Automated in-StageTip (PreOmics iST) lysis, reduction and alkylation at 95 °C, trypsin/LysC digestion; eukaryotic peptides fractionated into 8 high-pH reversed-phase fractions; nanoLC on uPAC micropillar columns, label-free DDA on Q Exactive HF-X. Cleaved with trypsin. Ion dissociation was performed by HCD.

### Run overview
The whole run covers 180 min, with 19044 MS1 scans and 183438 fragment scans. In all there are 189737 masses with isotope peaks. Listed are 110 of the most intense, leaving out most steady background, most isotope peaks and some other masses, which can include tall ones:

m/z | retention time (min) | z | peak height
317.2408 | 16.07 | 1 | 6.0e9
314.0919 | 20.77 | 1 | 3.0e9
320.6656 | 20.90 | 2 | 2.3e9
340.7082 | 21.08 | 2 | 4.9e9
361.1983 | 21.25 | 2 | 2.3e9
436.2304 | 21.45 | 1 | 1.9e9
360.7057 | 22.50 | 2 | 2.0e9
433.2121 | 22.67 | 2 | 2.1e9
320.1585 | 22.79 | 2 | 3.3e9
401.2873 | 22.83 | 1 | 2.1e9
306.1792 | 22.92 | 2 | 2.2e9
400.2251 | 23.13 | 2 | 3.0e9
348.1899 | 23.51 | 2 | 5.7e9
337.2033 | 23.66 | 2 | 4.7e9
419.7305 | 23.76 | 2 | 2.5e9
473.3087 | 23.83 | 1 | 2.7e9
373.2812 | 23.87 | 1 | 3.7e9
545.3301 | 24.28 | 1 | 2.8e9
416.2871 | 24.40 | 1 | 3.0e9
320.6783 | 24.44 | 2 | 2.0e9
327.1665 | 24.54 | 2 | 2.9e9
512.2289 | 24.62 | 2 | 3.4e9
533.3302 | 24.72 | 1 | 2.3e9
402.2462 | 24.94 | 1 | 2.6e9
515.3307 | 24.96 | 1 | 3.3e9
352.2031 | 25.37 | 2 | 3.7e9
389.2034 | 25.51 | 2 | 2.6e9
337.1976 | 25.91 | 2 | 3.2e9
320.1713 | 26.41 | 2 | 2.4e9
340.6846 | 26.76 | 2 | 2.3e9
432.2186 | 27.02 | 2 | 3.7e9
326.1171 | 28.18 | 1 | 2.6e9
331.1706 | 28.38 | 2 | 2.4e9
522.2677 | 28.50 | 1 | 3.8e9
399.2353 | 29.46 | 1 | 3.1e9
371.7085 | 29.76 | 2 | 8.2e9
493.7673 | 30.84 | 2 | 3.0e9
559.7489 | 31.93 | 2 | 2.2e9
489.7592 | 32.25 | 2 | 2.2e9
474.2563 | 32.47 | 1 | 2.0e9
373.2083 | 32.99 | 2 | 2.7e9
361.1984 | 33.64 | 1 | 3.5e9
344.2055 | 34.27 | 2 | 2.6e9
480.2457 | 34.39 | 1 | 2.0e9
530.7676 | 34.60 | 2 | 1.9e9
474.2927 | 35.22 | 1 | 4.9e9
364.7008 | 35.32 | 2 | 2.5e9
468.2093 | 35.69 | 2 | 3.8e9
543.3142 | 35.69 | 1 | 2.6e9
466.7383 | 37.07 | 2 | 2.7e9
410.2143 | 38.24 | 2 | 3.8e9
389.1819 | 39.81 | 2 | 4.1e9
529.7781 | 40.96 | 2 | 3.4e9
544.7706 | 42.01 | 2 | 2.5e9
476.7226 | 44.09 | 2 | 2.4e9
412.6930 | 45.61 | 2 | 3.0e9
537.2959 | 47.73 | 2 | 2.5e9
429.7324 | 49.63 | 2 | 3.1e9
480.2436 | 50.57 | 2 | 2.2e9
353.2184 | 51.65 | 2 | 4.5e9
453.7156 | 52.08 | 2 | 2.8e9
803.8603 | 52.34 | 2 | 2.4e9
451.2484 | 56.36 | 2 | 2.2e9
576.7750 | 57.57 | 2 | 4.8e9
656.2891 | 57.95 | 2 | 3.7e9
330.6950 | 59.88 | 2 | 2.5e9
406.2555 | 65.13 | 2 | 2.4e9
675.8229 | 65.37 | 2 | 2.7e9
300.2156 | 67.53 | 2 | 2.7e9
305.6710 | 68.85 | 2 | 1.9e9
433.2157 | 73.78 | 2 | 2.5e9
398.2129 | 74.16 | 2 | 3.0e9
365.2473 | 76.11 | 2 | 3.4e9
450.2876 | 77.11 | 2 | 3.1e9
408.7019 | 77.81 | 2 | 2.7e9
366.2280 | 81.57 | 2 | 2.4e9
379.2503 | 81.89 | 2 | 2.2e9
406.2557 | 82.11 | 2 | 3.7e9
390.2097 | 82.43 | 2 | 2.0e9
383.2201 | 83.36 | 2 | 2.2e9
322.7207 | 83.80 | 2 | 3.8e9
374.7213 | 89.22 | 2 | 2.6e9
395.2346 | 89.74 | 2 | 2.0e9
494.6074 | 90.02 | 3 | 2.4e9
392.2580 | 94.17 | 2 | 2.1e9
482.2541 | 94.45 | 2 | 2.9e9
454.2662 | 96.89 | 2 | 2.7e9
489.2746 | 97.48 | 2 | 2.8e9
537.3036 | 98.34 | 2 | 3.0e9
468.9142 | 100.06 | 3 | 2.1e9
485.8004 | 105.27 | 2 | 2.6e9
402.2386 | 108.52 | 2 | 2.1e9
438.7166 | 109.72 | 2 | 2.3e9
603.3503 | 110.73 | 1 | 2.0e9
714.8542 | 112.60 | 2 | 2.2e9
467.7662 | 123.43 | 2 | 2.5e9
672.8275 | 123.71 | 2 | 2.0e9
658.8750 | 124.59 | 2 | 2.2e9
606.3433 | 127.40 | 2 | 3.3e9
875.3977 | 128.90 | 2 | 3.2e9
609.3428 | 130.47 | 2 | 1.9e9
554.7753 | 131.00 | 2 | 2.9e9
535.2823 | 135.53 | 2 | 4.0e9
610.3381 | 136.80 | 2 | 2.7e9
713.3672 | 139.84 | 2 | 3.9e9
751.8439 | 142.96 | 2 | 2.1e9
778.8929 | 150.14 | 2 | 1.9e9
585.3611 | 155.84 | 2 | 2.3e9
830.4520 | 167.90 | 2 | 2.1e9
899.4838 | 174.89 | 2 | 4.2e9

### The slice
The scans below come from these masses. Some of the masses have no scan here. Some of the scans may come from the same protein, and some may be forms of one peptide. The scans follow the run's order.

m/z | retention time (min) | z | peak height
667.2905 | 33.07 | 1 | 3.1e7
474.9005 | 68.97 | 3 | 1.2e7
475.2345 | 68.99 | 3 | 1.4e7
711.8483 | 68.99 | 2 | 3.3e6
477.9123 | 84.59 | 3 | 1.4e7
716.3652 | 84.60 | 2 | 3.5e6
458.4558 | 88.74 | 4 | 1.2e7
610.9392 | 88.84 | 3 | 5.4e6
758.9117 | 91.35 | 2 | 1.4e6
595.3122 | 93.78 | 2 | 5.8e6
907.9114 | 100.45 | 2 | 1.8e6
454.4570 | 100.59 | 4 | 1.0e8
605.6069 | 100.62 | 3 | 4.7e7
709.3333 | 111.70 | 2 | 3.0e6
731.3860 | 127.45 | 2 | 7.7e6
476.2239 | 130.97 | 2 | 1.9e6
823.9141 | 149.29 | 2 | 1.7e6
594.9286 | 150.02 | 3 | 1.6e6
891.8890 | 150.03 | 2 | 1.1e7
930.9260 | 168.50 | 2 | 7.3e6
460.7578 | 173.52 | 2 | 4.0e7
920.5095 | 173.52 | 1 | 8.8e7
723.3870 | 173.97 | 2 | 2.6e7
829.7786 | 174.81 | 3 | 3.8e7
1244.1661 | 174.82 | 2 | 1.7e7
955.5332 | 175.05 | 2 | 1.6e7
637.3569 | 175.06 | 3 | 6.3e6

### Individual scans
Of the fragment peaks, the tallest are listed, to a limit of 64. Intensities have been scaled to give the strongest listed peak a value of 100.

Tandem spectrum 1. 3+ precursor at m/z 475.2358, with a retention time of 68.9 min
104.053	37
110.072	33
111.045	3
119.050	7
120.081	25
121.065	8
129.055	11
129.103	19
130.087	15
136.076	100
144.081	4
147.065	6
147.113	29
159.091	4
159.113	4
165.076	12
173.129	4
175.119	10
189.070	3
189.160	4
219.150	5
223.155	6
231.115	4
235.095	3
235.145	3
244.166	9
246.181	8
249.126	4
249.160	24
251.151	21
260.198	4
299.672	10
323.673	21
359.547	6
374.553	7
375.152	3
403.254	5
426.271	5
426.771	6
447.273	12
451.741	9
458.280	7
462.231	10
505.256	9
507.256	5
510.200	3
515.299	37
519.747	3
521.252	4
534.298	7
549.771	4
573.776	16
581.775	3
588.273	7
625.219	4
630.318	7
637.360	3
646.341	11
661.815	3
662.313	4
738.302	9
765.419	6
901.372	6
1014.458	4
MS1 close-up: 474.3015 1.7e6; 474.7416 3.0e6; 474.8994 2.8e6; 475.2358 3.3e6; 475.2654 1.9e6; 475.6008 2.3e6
Top hit: YIDEHQDLYVK via the M+1 peak (confident, 99%)
Fragment assignments:
- y1, 147.113
- y2, 246.181
- y5, 637.360
- y6, 765.419
- y7^2+, 451.741
- y9^2+, 573.776
- y10^2+, 630.318
- b7, 901.372
- b8, 1014.458
- y1-H2O, 129.103
- y1-NH3, 130.087
- y8-H2O^2+, 507.256
- a2, 249.160
- immonium H, 110.072
- immonium Y, 136.076

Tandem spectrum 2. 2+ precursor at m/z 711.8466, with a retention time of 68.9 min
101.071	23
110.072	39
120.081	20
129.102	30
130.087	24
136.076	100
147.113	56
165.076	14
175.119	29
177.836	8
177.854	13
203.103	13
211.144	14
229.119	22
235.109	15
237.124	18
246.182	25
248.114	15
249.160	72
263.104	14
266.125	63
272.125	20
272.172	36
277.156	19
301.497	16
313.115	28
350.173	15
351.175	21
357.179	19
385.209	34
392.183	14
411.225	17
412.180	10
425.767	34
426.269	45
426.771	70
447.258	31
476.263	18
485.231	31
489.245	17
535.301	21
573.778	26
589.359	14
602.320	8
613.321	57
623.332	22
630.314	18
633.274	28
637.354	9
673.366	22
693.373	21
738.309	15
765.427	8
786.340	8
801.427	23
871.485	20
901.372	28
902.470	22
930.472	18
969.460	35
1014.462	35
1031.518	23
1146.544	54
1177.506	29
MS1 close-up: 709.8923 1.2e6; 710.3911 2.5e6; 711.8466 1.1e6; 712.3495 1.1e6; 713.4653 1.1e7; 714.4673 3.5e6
Top hit: YIDEHQDLYVK (confident, 99%)
Fragment assignments:
- y1, 147.113
- y2, 246.182
- y5, 637.354
- y6, 765.427
- y7, 902.470
- y8, 1031.518
- y9, 1146.544
- y9^2+, 573.778
- y10^2+, 630.314
- b2, 277.156
- b3, 392.183
- b6, 786.340
- b7, 901.372
- b8, 1014.462
- b9, 1177.506
- y1-H2O, 129.102
- y1-NH3, 130.087
- a2, 249.160
- int(QDL), 357.179
- immonium Q, 101.071
- immonium H, 110.072
- immonium Y, 136.076
Probably mixed in: FDETEQALANER/2 at m/z 711.83, with y1 175.119, b2 263.104, y4 489.245, y6 673.366, y7 801.427, y8 930.472

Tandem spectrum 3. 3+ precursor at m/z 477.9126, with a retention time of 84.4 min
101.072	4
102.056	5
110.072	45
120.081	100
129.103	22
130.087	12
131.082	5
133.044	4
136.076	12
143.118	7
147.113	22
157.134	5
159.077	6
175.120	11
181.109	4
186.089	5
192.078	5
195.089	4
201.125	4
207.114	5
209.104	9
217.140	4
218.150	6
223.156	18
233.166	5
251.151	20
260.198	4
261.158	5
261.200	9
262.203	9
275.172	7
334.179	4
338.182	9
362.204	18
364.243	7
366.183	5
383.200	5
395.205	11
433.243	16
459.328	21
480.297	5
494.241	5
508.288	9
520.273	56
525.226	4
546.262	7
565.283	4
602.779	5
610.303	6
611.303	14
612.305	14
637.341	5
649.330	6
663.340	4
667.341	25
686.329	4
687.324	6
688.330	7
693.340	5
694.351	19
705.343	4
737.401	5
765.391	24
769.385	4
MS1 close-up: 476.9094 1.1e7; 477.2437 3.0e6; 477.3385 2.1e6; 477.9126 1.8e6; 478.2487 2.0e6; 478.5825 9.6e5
Top hit: SLHGIEGAFSASGAK (confident, 99%)
Fragment assignments:
- y1, 147.113
- y2, 218.150
- y3, 275.172
- y4, 362.204
- y5, 433.243
- y6, 520.273
- y7, 667.341
- y7^2+, 334.179
- b2, 201.125
- b3, 338.182
- b4, 395.205
- b5, 508.288
- b7, 694.351
- b8, 765.391
- b8^2+, 383.200
- y1-H2O, 129.103
- y1-NH3, 130.087
- y7-H2O, 649.330
- a5, 480.297
- int(SA-CO), 131.082
- int(SA), 159.077
- int(HG), 195.089
- int(LH-CO), 223.156
- int(LH), 251.151
- immonium E, 102.056
- immonium H, 110.072
- immonium F, 120.081

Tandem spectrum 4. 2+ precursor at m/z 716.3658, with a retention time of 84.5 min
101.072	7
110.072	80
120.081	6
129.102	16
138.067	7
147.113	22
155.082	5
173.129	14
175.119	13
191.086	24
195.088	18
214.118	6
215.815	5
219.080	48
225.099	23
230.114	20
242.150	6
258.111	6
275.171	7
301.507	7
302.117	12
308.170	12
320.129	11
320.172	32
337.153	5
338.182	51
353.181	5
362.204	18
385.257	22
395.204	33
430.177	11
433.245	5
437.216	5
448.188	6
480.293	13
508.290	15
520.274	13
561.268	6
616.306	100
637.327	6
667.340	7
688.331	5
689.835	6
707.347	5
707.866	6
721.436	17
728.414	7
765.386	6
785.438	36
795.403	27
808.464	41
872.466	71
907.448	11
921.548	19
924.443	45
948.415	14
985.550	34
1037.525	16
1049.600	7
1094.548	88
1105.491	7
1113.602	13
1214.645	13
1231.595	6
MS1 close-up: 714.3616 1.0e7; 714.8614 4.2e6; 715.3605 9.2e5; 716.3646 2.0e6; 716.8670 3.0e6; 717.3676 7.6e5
The same neutral mass as scan 3, at another charge and at about the same time. Recurring here: that scan's b5, b8, y1, y3, y4, y5, y6 and y7.
Top hit: SLHGIEGAFSASGAK (confident, 99%)
Fragment assignments:
- y1, 147.113
- y3, 275.171
- y4, 362.204
- y5, 433.245
- y6, 520.274
- y7, 667.340
- y9, 795.403
- y10, 924.443
- y11, 1037.525
- y12, 1094.548
- y13, 1231.595
- y13^2+, 616.306
- b3, 338.182
- b4, 395.204
- b5, 508.290
- b6, 637.327
- b8, 765.386
- y1-H2O, 129.102
- b3-H2O, 320.172
- a2, 173.129
- a5, 480.293
- int(HG), 195.088
- int(LHG), 308.170
- int(HGIE), 437.216
- immonium H, 110.072
- immonium F, 120.081

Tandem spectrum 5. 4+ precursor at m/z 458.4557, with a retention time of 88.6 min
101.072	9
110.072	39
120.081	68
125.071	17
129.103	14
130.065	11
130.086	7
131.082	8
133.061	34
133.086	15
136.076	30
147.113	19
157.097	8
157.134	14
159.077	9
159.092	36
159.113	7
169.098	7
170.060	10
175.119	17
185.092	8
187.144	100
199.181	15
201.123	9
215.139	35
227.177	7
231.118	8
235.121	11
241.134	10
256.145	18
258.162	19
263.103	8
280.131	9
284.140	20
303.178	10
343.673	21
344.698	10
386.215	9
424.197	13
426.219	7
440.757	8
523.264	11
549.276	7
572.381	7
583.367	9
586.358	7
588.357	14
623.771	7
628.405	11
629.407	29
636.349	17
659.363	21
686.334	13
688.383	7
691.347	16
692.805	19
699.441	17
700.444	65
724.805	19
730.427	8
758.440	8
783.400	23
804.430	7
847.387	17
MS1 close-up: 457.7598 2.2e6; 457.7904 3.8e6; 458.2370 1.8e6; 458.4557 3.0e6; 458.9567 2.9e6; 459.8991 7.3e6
Top hit: PWVSDFDHPHYM[Oxidation]AGR (likely, 65%)
Fragment assignments:
- y1, 175.119
- y3, 303.178
- y7, 847.387
- y7^2+, 424.197
- y10^2+, 623.771
- y12^2+, 724.805
- b2, 284.140
- y4-CH4SO, 386.215
- y5-CH4SO, 549.276
- y6-CH4SO, 686.334
- y12-CH4SO^2+, 692.805
- a2, 256.145
- immonium H, 110.072
- immonium F, 120.081
- immonium Y, 136.076
- immonium W, 159.092

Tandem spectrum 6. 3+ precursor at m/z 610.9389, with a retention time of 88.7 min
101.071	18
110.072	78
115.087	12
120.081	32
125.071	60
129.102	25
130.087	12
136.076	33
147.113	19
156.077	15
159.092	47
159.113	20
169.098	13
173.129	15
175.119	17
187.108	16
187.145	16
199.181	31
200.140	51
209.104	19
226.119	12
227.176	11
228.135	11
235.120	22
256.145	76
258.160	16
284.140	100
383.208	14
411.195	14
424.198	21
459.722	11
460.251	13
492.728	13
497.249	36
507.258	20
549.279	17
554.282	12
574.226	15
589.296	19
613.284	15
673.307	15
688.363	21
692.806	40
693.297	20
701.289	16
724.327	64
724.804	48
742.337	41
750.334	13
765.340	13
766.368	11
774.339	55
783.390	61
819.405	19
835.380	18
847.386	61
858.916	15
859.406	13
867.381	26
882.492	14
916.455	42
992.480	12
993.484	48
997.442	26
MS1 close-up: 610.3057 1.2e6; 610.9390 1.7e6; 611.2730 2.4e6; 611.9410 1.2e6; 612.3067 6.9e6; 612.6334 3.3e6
Top hit: PWVSDFDHPHYM[Oxidation]AGR (confident, 99%)
Fragment assignments:
- y1, 175.119
- y5, 613.284
- y6, 750.334
- y7, 847.386
- y7^2+, 424.198
- y8^2+, 492.728
- y12^2+, 724.804
- y13^2+, 774.339
- y14^2+, 867.381
- b2, 284.140
- b3, 383.208
- y5-CH4SO, 549.279
- y7-CH4SO, 783.390
- y12-CH4SO^2+, 692.806
- y13-CH4SO^2+, 742.337
- y13-H2O^2+, 765.340
- y14-CH4SO^2+, 835.380
- a2, 256.145
- immonium H, 110.072
- immonium F, 120.081
- immonium Y, 136.076
- immonium W, 159.092

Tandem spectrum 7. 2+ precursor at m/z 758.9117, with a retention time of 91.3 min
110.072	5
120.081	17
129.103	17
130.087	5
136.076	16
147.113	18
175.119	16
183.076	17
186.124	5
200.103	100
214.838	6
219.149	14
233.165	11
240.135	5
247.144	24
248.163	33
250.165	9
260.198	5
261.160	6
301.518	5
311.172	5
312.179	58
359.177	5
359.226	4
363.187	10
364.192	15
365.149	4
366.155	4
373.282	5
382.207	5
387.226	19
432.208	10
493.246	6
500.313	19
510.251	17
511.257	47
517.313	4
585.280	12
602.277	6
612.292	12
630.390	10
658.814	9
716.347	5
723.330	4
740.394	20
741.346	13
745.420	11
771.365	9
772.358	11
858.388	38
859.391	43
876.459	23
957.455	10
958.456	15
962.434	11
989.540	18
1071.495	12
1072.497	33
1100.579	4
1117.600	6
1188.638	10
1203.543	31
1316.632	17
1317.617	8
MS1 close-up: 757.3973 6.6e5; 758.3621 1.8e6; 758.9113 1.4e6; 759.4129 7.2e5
Top hit: LGGTAQLMDIGK[Carbamidomethyl]QK (likely, 70%)
Fragment assignments:
- y1, 147.113
- y4, 517.313
- y5, 630.390
- y6, 745.420
- y7, 876.459
- y8, 989.540
- y9, 1117.600
- y10, 1188.638
- y1-H2O, 129.103
- y1-NH3, 130.087
- y9-NH3, 1100.579
- b4-H2O, 311.172
- b5-H2O, 382.207
- b6-NH3, 511.257

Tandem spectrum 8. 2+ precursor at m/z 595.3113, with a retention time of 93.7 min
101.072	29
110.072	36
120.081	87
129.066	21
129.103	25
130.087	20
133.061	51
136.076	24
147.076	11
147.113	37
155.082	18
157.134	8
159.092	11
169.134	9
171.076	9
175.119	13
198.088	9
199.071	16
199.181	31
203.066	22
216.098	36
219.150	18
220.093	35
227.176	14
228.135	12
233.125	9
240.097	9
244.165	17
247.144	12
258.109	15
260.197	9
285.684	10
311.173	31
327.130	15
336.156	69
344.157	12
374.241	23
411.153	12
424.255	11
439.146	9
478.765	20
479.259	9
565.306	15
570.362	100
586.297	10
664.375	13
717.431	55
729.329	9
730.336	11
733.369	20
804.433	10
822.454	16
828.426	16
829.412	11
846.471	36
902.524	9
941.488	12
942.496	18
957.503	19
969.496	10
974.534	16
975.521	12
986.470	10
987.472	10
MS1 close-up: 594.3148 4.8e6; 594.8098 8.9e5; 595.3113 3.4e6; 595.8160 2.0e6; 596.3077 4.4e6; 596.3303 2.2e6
Top hit: TNQEFPVNIK (confident, 99%)
Fragment assignments:
- y1, 147.113
- y2, 260.197
- y3, 374.241
- y5, 570.362
- y5^2+, 285.684
- y6, 717.431
- y7, 846.471
- y8, 974.534
- b2, 216.098
- b3, 344.157
- y1-H2O, 129.103
- y1-NH3, 130.087
- y8-NH3, 957.503
- y8-H2O^2+, 478.765
- y8-NH3^2+, 479.259
- b2-H2O, 198.088
- b2-NH3, 199.071
- b3-NH3, 327.130
- int(PVN), 311.173
- int(PVNI), 424.255
- immonium Q, 101.072
- immonium F, 120.081

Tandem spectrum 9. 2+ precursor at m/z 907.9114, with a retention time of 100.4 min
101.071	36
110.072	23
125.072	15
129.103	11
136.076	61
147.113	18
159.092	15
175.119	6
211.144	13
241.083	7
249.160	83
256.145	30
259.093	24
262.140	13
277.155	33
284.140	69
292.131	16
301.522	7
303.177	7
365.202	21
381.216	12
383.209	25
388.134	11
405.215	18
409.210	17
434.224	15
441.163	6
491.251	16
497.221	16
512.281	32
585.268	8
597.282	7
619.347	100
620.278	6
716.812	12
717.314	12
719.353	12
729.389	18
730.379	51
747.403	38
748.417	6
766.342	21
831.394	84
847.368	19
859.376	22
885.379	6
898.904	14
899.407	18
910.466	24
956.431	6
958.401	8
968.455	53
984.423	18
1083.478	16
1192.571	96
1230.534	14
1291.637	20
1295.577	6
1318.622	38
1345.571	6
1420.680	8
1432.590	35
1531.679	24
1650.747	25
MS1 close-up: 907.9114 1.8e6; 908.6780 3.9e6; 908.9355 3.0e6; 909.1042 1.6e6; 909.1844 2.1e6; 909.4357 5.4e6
Against scan 6, this peptide measures about 15.99 Da lighter. The peaks in common include scan 6's b2, b3 and y1. Shifted by that mass, divided by the ion's charge: that scan's y7 to 831.394, y12^2+ to 716.812, y13^2+ to 766.342, y14^2+ to 859.376.
Top hit: PWVSDFDHPHYMAGR (confident, 99%)
Fragment assignments:
- y1, 175.119
- y3, 303.177
- y4, 434.224
- y5, 597.282
- y7, 831.394
- y8, 968.455
- y9, 1083.478
- y11, 1345.571
- y12^2+, 716.812
- y13, 1531.679
- y13^2+, 766.342
- y14^2+, 859.376
- b2, 284.140
- b3, 383.209
- b5, 585.268
- b7, 847.368
- b8, 984.423
- y6-NH3, 717.314
- b3-H2O, 365.202
- a2, 256.145
- a8, 956.431
- precursor-H2O^2+, 898.904
- immonium H, 110.072
- immonium Y, 136.076
- immonium W, 159.092
- precursor-H2O^2+ isotope, 899.407

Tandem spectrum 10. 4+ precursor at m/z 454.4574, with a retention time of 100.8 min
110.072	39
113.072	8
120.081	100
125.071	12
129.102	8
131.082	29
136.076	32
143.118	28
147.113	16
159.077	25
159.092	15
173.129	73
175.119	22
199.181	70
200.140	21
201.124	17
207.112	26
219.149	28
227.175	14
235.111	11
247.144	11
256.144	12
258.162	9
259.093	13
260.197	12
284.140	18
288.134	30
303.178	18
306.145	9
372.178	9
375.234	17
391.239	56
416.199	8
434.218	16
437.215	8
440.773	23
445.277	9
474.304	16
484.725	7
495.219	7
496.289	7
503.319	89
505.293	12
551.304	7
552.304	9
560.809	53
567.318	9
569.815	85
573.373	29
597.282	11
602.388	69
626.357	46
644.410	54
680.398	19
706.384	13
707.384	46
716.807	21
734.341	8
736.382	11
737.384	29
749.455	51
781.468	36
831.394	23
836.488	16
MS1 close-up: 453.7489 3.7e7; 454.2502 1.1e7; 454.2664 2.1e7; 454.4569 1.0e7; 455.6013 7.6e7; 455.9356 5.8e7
The same neutral mass as scan 9, at another charge and at about the same time. Recurring here: scan 9's b2, y1, y3, y4, y5, y7 and y12^2+.
Top hit: PWVSDFDHPHYMAGR (confident, 99%)
Fragment assignments:
- y1, 175.119
- y3, 303.178
- y4, 434.218
- y5, 597.282
- y6, 734.341
- y7, 831.394
- y7^2+, 416.199
- y8^2+, 484.725
- y12^2+, 716.807
- b2, 284.140
- a2, 256.144
- int(HPH), 372.178
- immonium H, 110.072
- immonium F, 120.081
- immonium Y, 136.076
- immonium W, 159.092

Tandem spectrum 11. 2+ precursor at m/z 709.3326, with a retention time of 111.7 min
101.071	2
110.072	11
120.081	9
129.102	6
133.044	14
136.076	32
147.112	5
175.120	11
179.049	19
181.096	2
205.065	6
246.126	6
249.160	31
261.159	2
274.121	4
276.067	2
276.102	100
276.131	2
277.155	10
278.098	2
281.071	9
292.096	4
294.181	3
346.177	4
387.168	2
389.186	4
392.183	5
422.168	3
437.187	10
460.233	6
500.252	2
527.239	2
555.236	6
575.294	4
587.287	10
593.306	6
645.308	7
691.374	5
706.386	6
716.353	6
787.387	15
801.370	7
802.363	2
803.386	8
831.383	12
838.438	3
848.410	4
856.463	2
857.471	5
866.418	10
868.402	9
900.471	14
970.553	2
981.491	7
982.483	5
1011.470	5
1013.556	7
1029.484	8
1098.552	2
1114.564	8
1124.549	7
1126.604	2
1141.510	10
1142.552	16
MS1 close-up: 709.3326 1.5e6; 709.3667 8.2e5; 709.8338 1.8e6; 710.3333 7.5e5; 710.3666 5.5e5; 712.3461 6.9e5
Top hit: LYC[Carbamidomethyl]LSGHPTLPC[Carbamidomethyl] (confident, 99%)
Fragment assignments:
- y1, 179.049
- y2, 276.102
- y3, 389.186
- y5, 587.287
- y8, 868.402
- y9, 981.491
- y10, 1141.510
- b2, 277.155
- b3, 437.187
- b7, 831.383
- b9, 1029.484
- b9-H2O, 1011.470
- b10-H2O, 1124.549
- a2, 249.160
- a7, 803.386
- int(C[Carbamidomethyl]L-CO), 246.126
- int(C[Carbamidomethyl]L), 274.121
- immonium H, 110.072
- immonium C(cam), 133.044
- immonium Y, 136.076

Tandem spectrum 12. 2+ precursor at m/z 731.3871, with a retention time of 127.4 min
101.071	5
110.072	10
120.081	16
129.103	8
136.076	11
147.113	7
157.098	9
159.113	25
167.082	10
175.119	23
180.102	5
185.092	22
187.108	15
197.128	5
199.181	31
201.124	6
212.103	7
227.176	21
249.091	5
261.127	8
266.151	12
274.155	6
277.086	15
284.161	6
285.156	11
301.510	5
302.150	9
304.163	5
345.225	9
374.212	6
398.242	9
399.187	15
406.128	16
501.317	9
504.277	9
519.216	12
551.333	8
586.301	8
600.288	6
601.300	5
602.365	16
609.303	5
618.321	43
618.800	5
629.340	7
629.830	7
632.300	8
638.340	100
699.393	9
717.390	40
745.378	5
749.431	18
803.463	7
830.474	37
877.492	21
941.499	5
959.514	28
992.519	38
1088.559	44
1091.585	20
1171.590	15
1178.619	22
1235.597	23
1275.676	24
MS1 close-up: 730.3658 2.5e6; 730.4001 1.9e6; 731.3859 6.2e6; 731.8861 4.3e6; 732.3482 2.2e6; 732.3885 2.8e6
Top hit: LLM[Oxidation]EELVNSIER (confident, 99%)
Fragment assignments:
- y1, 175.119
- y2, 304.163
- y4, 504.277
- y5, 618.321
- y6, 717.390
- y7, 830.474
- y8, 959.514
- y9, 1088.559
- y10, 1235.597
- b2, 227.176
- b3, 374.212
- b5, 632.300
- b6, 745.378
- y5-NH3, 601.300
- y8-H2O, 941.499
- y10-CH4SO, 1171.590
- a2, 199.181
- int(M[Oxidation]EE), 406.128
- int(LM[Oxidation]EE), 519.216

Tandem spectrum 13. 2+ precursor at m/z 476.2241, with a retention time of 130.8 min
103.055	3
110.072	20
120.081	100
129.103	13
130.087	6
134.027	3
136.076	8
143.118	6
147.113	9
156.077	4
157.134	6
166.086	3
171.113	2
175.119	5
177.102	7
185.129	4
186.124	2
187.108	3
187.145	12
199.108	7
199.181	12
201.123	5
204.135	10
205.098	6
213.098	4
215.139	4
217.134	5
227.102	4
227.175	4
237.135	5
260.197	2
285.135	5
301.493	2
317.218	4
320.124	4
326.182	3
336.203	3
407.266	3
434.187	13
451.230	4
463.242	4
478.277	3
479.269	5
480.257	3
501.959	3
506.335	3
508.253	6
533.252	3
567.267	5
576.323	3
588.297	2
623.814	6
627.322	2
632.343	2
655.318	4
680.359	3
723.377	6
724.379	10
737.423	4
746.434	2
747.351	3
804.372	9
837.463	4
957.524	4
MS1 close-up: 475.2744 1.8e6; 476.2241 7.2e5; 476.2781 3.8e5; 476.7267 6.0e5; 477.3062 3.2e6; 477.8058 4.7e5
Top hit: FGDVVHFM (probable, 85%)
Fragment assignments:
- y3, 434.187
- y4, 533.252
- y6, 747.351
- y7, 804.372
- b2, 205.098
- b3, 320.124
- b6, 655.318
- a2, 177.102
- a6, 627.322
- int(VVH), 336.203
- int(DVVH), 451.230
- immonium H, 110.072
- immonium F, 120.081

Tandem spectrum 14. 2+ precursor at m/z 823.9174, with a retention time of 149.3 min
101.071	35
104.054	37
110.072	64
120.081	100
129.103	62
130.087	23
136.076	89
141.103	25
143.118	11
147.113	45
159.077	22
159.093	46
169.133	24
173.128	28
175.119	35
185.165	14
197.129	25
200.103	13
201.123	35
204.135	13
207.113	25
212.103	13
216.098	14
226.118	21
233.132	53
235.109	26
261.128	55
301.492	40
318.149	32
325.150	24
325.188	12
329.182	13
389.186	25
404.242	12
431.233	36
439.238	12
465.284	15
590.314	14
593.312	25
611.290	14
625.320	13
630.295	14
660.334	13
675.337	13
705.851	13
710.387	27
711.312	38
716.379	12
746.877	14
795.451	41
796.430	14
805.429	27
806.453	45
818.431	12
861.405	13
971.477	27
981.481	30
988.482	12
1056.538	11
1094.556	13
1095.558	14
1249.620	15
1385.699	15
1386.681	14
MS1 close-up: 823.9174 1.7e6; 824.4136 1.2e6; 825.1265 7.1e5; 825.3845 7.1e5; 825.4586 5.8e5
Top hit: M[Oxidation]LGAYLYEVSQLKD via the M+1 peak (likely, 65%)
Fragment assignments:
- y5, 590.314
- y7, 818.431
- y8, 981.481
- y12, 1385.699
- b2, 261.128
- b3, 318.149
- b4, 389.186
- b2-CH4SO, 197.129
- b4-CH4SO, 325.188
- a2, 233.132
- int(SQL), 329.182
- immonium Q, 101.071
- immonium M, 104.054
- immonium Y, 136.076

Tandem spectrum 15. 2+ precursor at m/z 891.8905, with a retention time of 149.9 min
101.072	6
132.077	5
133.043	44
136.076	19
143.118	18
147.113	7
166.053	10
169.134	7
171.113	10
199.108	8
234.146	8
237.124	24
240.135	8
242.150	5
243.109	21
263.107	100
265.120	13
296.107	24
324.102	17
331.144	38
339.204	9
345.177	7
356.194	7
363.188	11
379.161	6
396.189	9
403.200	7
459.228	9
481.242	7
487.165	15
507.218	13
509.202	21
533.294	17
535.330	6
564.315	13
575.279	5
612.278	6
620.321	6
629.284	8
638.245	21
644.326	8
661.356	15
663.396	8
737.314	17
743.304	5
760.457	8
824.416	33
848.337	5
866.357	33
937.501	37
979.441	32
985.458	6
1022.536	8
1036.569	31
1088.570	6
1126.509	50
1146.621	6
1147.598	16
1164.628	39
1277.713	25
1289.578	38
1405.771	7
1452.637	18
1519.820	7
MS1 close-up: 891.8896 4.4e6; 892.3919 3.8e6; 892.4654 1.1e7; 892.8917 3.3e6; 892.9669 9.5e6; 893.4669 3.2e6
Top hit: GIC[Carbamidomethyl]YYFIEVEC[Carbamidomethyl]SDK (confident, 99%)
Fragment assignments:
- y1, 147.113
- y4, 509.202
- y5, 638.245
- y6, 737.314
- y7, 866.357
- y8, 979.441
- y9, 1126.509
- y10, 1289.578
- y11, 1452.637
- b2, 171.113
- b3, 331.144
- a2, 143.118
- int(C[Carbamidomethyl]YY), 487.165
- immonium C(cam), 133.043
- immonium Y, 136.076
Probably mixed in: TYNQLQVLYQGIESK/2 at m/z 892.47, with y2 234.146, b2 265.120, y3 363.188, b3 379.161, b4 507.218, y5 533.294, y6 661.356, y7 824.416, y8 937.501, y9 1036.569, y10 1164.628, y11 1277.713, y12 1405.771, y13 1519.820

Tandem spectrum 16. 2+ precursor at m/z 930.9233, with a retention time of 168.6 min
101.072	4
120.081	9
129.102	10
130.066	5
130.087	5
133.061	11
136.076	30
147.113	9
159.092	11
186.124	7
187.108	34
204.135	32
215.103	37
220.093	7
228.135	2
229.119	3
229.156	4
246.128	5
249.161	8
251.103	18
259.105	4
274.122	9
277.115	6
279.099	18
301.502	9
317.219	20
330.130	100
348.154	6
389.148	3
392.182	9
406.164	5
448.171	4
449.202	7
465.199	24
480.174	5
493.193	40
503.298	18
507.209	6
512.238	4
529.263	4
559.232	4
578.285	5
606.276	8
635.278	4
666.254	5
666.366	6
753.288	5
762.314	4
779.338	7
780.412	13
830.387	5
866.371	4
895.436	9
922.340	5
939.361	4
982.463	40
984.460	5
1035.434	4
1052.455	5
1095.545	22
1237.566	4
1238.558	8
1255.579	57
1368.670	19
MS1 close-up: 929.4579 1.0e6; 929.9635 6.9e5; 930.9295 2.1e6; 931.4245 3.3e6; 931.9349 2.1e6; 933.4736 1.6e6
Top hit: DVDYIC[Carbamidomethyl]ISDNYWLGK (confident, 99%)
Fragment assignments:
- y1, 147.113
- y2, 204.135
- y3, 317.219
- y4, 503.298
- y5, 666.366
- y6, 780.412
- y7, 895.436
- y8, 982.463
- y9, 1095.545
- y10, 1255.579
- y11, 1368.670
- b2, 215.103
- b3, 330.130
- b4, 493.193
- b5, 606.276
- y1-H2O, 129.102
- y1-NH3, 130.087
- y2-H2O, 186.124
- y10-H2O, 1237.566
- y10-NH3, 1238.558
- a2, 187.108
- a4, 465.199
- a5, 578.285
- int(IC[Carbamidomethyl]-CO), 246.128
- int(DY-CO), 251.103
- int(IC[Carbamidomethyl]), 274.122
- int(DY), 279.099
- int(DYI), 392.182
- int(SDNY), 480.174
- immonium Y, 136.076
- immonium W, 159.092

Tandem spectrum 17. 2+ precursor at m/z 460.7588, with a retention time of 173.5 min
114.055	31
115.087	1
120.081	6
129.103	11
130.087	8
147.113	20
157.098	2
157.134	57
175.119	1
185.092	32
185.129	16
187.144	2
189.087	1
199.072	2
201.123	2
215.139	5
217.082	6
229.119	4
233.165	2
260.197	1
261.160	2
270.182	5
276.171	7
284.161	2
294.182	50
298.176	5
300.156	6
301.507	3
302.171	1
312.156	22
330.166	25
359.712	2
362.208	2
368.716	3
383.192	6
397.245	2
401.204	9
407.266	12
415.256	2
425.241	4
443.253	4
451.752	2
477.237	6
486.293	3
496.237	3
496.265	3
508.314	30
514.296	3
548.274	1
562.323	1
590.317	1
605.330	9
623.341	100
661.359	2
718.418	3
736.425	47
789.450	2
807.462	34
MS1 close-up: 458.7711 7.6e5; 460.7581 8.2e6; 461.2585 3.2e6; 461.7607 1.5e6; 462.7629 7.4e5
Top hit: [Acetyl]-AALDTLFK (confident, 99%)
Fragment assignments:
- y1, 147.113
- y2, 294.182
- y3, 407.266
- y4, 508.314
- y5, 623.341
- y6, 736.425
- y6^2+, 368.716
- y7, 807.462
- b1, 114.055
- b2, 185.092
- b3, 298.176
- y1-H2O, 129.103
- y1-NH3, 130.087
- y2-H2O, 276.171
- y5-H2O, 605.330
- y6-H2O, 718.418
- y6-H2O^2+, 359.712
- y7-H2O, 789.450
- b5-H2O, 496.237
- a2, 157.098
- a3, 270.182
- precursor-H2O^2+, 451.752
- int(AL-CO), 157.134
- int(AL), 185.129
- int(TL-CO), 187.144
- int(DT-CO), 189.087
- int(DT-H2O), 199.072
- int(LD-CO), 201.123
- int(TL), 215.139
- int(DT), 217.082
- int(LD), 229.119
- int(LF-CO), 233.165
- int(LF), 261.160
- int(ALD), 300.156
- int(LDT-H2O), 312.156
- int(LDT), 330.166
- int(TLF), 362.208
- int(ALDT), 401.204
- int(LDTL), 443.253
- int(DTLF), 477.237
- immonium F, 120.081

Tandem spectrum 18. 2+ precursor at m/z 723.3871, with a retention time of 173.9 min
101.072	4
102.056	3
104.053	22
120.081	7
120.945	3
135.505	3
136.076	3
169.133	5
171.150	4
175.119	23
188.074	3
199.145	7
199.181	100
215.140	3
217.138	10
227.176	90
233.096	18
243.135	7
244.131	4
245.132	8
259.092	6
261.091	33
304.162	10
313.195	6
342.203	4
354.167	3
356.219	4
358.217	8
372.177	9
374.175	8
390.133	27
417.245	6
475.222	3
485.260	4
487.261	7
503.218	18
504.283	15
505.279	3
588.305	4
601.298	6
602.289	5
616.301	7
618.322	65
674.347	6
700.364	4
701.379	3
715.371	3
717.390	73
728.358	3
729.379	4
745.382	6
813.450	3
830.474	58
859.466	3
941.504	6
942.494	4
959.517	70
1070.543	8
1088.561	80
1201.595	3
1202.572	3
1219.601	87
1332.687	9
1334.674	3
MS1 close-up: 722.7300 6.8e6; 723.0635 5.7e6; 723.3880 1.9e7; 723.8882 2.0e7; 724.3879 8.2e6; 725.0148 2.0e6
Against scan 12, this peptide measures about 16.00 Da lighter. The peaks in common include scan 12's y1, y2, y4, y5, y6, y7, y8 and y9. Moved by the same mass: that scan's b3 to 358.217, b5 to 616.301, b6 to 729.379, y10 to 1219.601.
Top hit: LLMEELVNSIER (confident, 99%)
Fragment assignments:
- y1, 175.119
- y2, 304.162
- y3, 417.245
- y4, 504.283
- y5, 618.322
- y6, 717.390
- y7, 830.474
- y8, 959.517
- y9, 1088.561
- y10, 1219.601
- y11, 1332.687
- b2, 227.176
- b3, 358.217
- b4, 487.261
- b5, 616.301
- b6, 729.379
- b8, 942.494
- y5-NH3, 601.298
- y6-NH3, 700.364
- y7-NH3, 813.450
- y8-H2O, 941.504
- y9-H2O, 1070.543
- y10-H2O, 1201.595
- y10-NH3, 1202.572
- a2, 199.181
- a5, 588.305
- int(EL-CO), 215.140
- int(LM-CO), 217.138
- int(ME-CO), 233.096
- int(EL), 243.135
- int(LM), 245.132
- int(EE), 259.092
- int(ME), 261.091
- int(ELV), 342.203
- int(EEL-H2O), 354.167
- int(EEL), 372.177
- int(LME), 374.175
- int(MEE), 390.133
- int(LMEE), 503.218
- immonium E, 102.056
- immonium M, 104.053

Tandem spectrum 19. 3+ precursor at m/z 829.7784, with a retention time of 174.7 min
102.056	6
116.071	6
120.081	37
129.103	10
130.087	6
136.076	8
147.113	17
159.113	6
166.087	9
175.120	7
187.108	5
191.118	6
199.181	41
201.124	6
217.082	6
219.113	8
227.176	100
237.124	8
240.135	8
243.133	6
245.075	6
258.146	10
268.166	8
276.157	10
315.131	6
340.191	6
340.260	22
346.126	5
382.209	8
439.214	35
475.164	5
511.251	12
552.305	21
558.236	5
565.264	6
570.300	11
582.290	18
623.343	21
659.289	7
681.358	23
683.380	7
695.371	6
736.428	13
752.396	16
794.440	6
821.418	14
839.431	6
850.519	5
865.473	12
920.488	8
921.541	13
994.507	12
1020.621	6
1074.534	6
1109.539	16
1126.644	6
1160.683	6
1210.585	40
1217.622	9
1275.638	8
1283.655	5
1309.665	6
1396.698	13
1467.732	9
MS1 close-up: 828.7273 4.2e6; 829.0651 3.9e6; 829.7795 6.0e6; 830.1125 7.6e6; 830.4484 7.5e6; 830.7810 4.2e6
Top hit: ILIPGINEAVASVTDEELAIYEK (confident, 99%)
Fragment assignments:
- y1, 147.113
- y2, 276.157
- y3, 439.214
- y4, 552.305
- y5, 623.343
- y6, 736.428
- y7, 865.473
- y8, 994.507
- y9, 1109.539
- y10, 1210.585
- y11, 1309.665
- y12, 1396.698
- y13, 1467.732
- y20^2+, 1074.534
- b2, 227.176
- b3, 340.260
- b8, 850.519
- b9, 921.541
- b10, 1020.621
- y1-H2O, 129.103
- y1-NH3, 130.087
- y2-H2O, 258.146
- b12-H2O, 1160.683
- a2, 199.181
- int(SV-CO), 159.113
- int(SV), 187.108
- int(VT), 201.124
- int(TD), 217.082
- int(EL), 243.133
- int(DE), 245.075
- int(IPG), 268.166
- int(NEA), 315.131
- int(TDE), 346.126
- int(PGIN), 382.209
- int(PGINE), 511.251
- int(PGINEA), 582.290
- immonium E, 102.056
- immonium Y, 136.076

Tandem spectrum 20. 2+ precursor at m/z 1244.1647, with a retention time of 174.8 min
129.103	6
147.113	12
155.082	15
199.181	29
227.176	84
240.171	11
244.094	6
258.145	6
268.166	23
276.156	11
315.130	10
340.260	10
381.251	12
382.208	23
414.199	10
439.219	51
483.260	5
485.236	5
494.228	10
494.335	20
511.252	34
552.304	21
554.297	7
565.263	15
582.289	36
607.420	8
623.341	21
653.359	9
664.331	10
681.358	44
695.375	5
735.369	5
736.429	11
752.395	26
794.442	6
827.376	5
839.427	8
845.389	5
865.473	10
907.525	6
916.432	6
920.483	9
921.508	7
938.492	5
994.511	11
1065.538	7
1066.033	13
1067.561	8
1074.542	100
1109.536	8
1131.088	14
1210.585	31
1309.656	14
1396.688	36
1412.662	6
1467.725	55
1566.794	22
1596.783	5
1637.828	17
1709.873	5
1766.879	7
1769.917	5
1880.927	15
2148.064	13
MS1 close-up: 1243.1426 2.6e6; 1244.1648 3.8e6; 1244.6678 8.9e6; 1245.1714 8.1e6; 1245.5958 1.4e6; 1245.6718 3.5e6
The same neutral mass as scan 19, in a different charge state and at about the same time. Shared peaks include scan 19's y7, y8, y9, y10, y11, y12, y13 and y20^2+.
Top hit: ILIPGINEAVASVTDEELAIYEK (confident, 99%)
Fragment assignments:
- y1, 147.113
- y2, 276.156
- y3, 439.219
- y4, 552.304
- y5, 623.341
- y6, 736.429
- y7, 865.473
- y8, 994.511
- y9, 1109.536
- y10, 1210.585
- y11, 1309.656
- y12, 1396.688
- y13, 1467.725
- y14, 1566.794
- y15, 1637.828
- y16, 1766.879
- y17, 1880.927
- y20, 2148.064
- y20^2+, 1074.542
- y21^2+, 1131.088
- b2, 227.176
- b3, 340.260
- b5, 494.335
- b6, 607.420
- y1-H2O, 129.103
- y2-H2O, 258.145
- y20-H2O^2+, 1065.538
- y20-NH3^2+, 1066.033
- a2, 199.181
- int(PG), 155.082
- int(NE), 244.094
- int(IPG), 268.166
- int(NEA), 315.130
- int(LIPG), 381.251
- int(PGIN), 382.208
- int(GINE), 414.199
- int(PGINE), 511.252
- int(PGINEA), 582.289

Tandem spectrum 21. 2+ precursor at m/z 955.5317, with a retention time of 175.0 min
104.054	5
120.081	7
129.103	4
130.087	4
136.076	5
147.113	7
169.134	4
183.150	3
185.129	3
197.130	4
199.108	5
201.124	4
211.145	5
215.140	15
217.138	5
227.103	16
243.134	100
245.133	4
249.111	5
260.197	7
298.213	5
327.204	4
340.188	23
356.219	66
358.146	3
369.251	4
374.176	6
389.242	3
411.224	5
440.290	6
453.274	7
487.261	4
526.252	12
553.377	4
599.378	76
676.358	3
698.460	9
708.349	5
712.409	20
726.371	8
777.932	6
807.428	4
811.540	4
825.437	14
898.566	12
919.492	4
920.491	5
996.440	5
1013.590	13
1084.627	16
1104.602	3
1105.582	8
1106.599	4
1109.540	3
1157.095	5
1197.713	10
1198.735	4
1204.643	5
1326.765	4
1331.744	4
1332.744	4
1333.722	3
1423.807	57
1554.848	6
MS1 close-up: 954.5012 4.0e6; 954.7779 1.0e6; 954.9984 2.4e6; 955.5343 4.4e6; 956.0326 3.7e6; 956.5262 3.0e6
Top hit: IEIMPELADSLVPLEIK (confident, 99%)
Fragment assignments:
- y1, 147.113
- y2, 260.197
- y3, 389.242
- y5, 599.378
- y8, 898.566
- y9, 1013.590
- y10, 1084.627
- y11, 1197.713
- y12, 1326.765
- y13, 1423.807
- y13^2+, 712.409
- y14, 1554.848
- y14^2+, 777.932
- b2, 243.134
- b3, 356.219
- b4, 487.261
- y1-H2O, 129.103
- y1-NH3, 130.087
- a2, 215.140
- int(VP-CO), 169.134
- int(PL-CO), 183.150
- int(LA), 185.129
- int(VP), 197.130
- int(PE-CO), 199.108
- int(SL), 201.124
- int(PL), 211.145
- int(IM-CO), 217.138
- int(PE), 227.103
- int(IM), 245.133
- int(PEL), 340.188
- int(MPE), 358.146
- int(EIM), 374.176
- int(PELA), 411.224
- int(PLEI), 453.274
- int(PELAD), 526.252
- immonium M, 104.054

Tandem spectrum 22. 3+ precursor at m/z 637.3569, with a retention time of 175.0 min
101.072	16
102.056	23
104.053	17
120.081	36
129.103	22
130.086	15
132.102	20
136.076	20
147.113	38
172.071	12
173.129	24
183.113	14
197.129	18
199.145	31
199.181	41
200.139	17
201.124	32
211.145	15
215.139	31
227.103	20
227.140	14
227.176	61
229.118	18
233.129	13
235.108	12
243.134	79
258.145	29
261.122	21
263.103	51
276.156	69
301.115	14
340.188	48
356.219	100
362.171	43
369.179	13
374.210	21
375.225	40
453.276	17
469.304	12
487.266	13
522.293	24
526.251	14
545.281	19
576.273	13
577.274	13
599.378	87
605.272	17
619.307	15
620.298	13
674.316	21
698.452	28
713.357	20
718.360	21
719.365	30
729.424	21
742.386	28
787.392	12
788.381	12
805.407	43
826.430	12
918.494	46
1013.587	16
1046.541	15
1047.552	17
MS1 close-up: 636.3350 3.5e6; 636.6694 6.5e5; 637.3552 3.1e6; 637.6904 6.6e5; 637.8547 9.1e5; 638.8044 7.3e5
The same neutral mass as scan 21, in a different charge state and at about the same time. Recurring here: that scan's b2, b3, y1, y5 and y9.
Top hit: IEIMPELADSLVPLEIK (probable, 90%); IEIMPELADSLVPLIEK (unlikely, 5%)
These differ by one swap of neighbours.
Fragment assignments (first sequence):
- y1, 147.113
- y5, 599.378
- y6, 698.452
- y9, 1013.587
- b2, 243.134
- b3, 356.219
- b6, 713.357
- y1-H2O, 129.103
- y1-NH3, 130.086
- a2, 215.139
- int(PEL), 340.188
- int(PLEI), 453.276
- int(PELAD), 526.251
- immonium E, 102.056
- immonium M, 104.053

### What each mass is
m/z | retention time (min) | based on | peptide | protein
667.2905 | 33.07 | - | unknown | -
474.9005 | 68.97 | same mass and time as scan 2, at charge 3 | YIDEHQDLYVK | Cytosolic non-specific dipeptidase (Q5ZLV5)
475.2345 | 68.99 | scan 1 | YIDEHQDLYVK via the M+1 peak | Cytosolic non-specific dipeptidase (Q5ZLV5)
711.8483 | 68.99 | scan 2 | YIDEHQDLYVK | Cytosolic non-specific dipeptidase (Q5ZLV5)
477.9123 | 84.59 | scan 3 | SLHGIEGAFSASGAK | Cytosolic non-specific dipeptidase (Q5ZLV5)
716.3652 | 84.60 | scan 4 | SLHGIEGAFSASGAK | Cytosolic non-specific dipeptidase (Q5ZLV5)
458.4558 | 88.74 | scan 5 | PWVSDFDHPHYM[Oxidation]AGR (uncertain) | Cytosolic non-specific dipeptidase (Q5ZLV5), if the peptide is right
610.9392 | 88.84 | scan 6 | PWVSDFDHPHYM[Oxidation]AGR | Cytosolic non-specific dipeptidase (Q5ZLV5)
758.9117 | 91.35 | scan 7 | LGGTAQLMDIGK[Carbamidomethyl]QK (uncertain) | Cytosolic non-specific dipeptidase (Q5ZLV5), if the peptide is right
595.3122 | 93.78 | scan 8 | TNQEFPVNIK | Cytosolic non-specific dipeptidase (Q5ZLV5)
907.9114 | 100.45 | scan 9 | PWVSDFDHPHYMAGR | Cytosolic non-specific dipeptidase (Q5ZLV5)
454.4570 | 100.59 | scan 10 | PWVSDFDHPHYMAGR | Cytosolic non-specific dipeptidase (Q5ZLV5)
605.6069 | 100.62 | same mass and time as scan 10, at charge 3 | PWVSDFDHPHYMAGR | Cytosolic non-specific dipeptidase (Q5ZLV5)
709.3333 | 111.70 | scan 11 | LYC[Carbamidomethyl]LSGHPTLPC[Carbamidomethyl] | INTS9
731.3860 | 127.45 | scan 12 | LLM[Oxidation]EELVNSIER | INTS9
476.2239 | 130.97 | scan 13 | FGDVVHFM | INTS9
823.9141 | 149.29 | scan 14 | M[Oxidation]LGAYLYEVSQLKD via the M+1 peak (uncertain) | Cytosolic non-specific dipeptidase (Q5ZLV5), if the peptide is right
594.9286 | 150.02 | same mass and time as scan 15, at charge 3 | GIC[Carbamidomethyl]YYFIEVEC[Carbamidomethyl]SDK | Cytosolic non-specific dipeptidase (Q5ZLV5)
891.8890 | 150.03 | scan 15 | GIC[Carbamidomethyl]YYFIEVEC[Carbamidomethyl]SDK | Cytosolic non-specific dipeptidase (Q5ZLV5)
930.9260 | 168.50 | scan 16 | DVDYIC[Carbamidomethyl]ISDNYWLGK | Cytosolic non-specific dipeptidase (Q5ZLV5)
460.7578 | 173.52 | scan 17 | [Acetyl]-AALDTLFK | Cytosolic non-specific dipeptidase (Q5ZLV5)
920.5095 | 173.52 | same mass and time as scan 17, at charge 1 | [Acetyl]-AALDTLFK | Cytosolic non-specific dipeptidase (Q5ZLV5)
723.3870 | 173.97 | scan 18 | LLMEELVNSIER | INTS9
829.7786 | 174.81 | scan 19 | ILIPGINEAVASVTDEELAIYEK | Cytosolic non-specific dipeptidase (Q5ZLV5)
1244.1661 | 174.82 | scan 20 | ILIPGINEAVASVTDEELAIYEK | Cytosolic non-specific dipeptidase (Q5ZLV5)
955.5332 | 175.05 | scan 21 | IEIMPELADSLVPLEIK | INTS9
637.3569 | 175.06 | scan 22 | IEIMPELADSLVPLEIK | INTS9

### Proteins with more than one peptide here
- Scans 1, 2, 3, 4, 6, 8, 9, 10, 15, 16, 17, 19 and 20: 8 peptides of Cytosolic non-specific dipeptidase (RCJMB04_4l9, Q5ZLV5). These scans cover residues 2-20, 150-159, 187-201, 212-225, 257-279, 315-329 and 384-398 of its 475 residues. Scans 5, 7 and 14 may belong here too.
- Scans 11, 12, 13, 18, 21 and 22: 4 peptides of Integrator complex subunit 9 (INTS9, Q5ZKK2). These scans cover residues 3-14, 135-146, 402-409 and 516-532 of its 658 residues.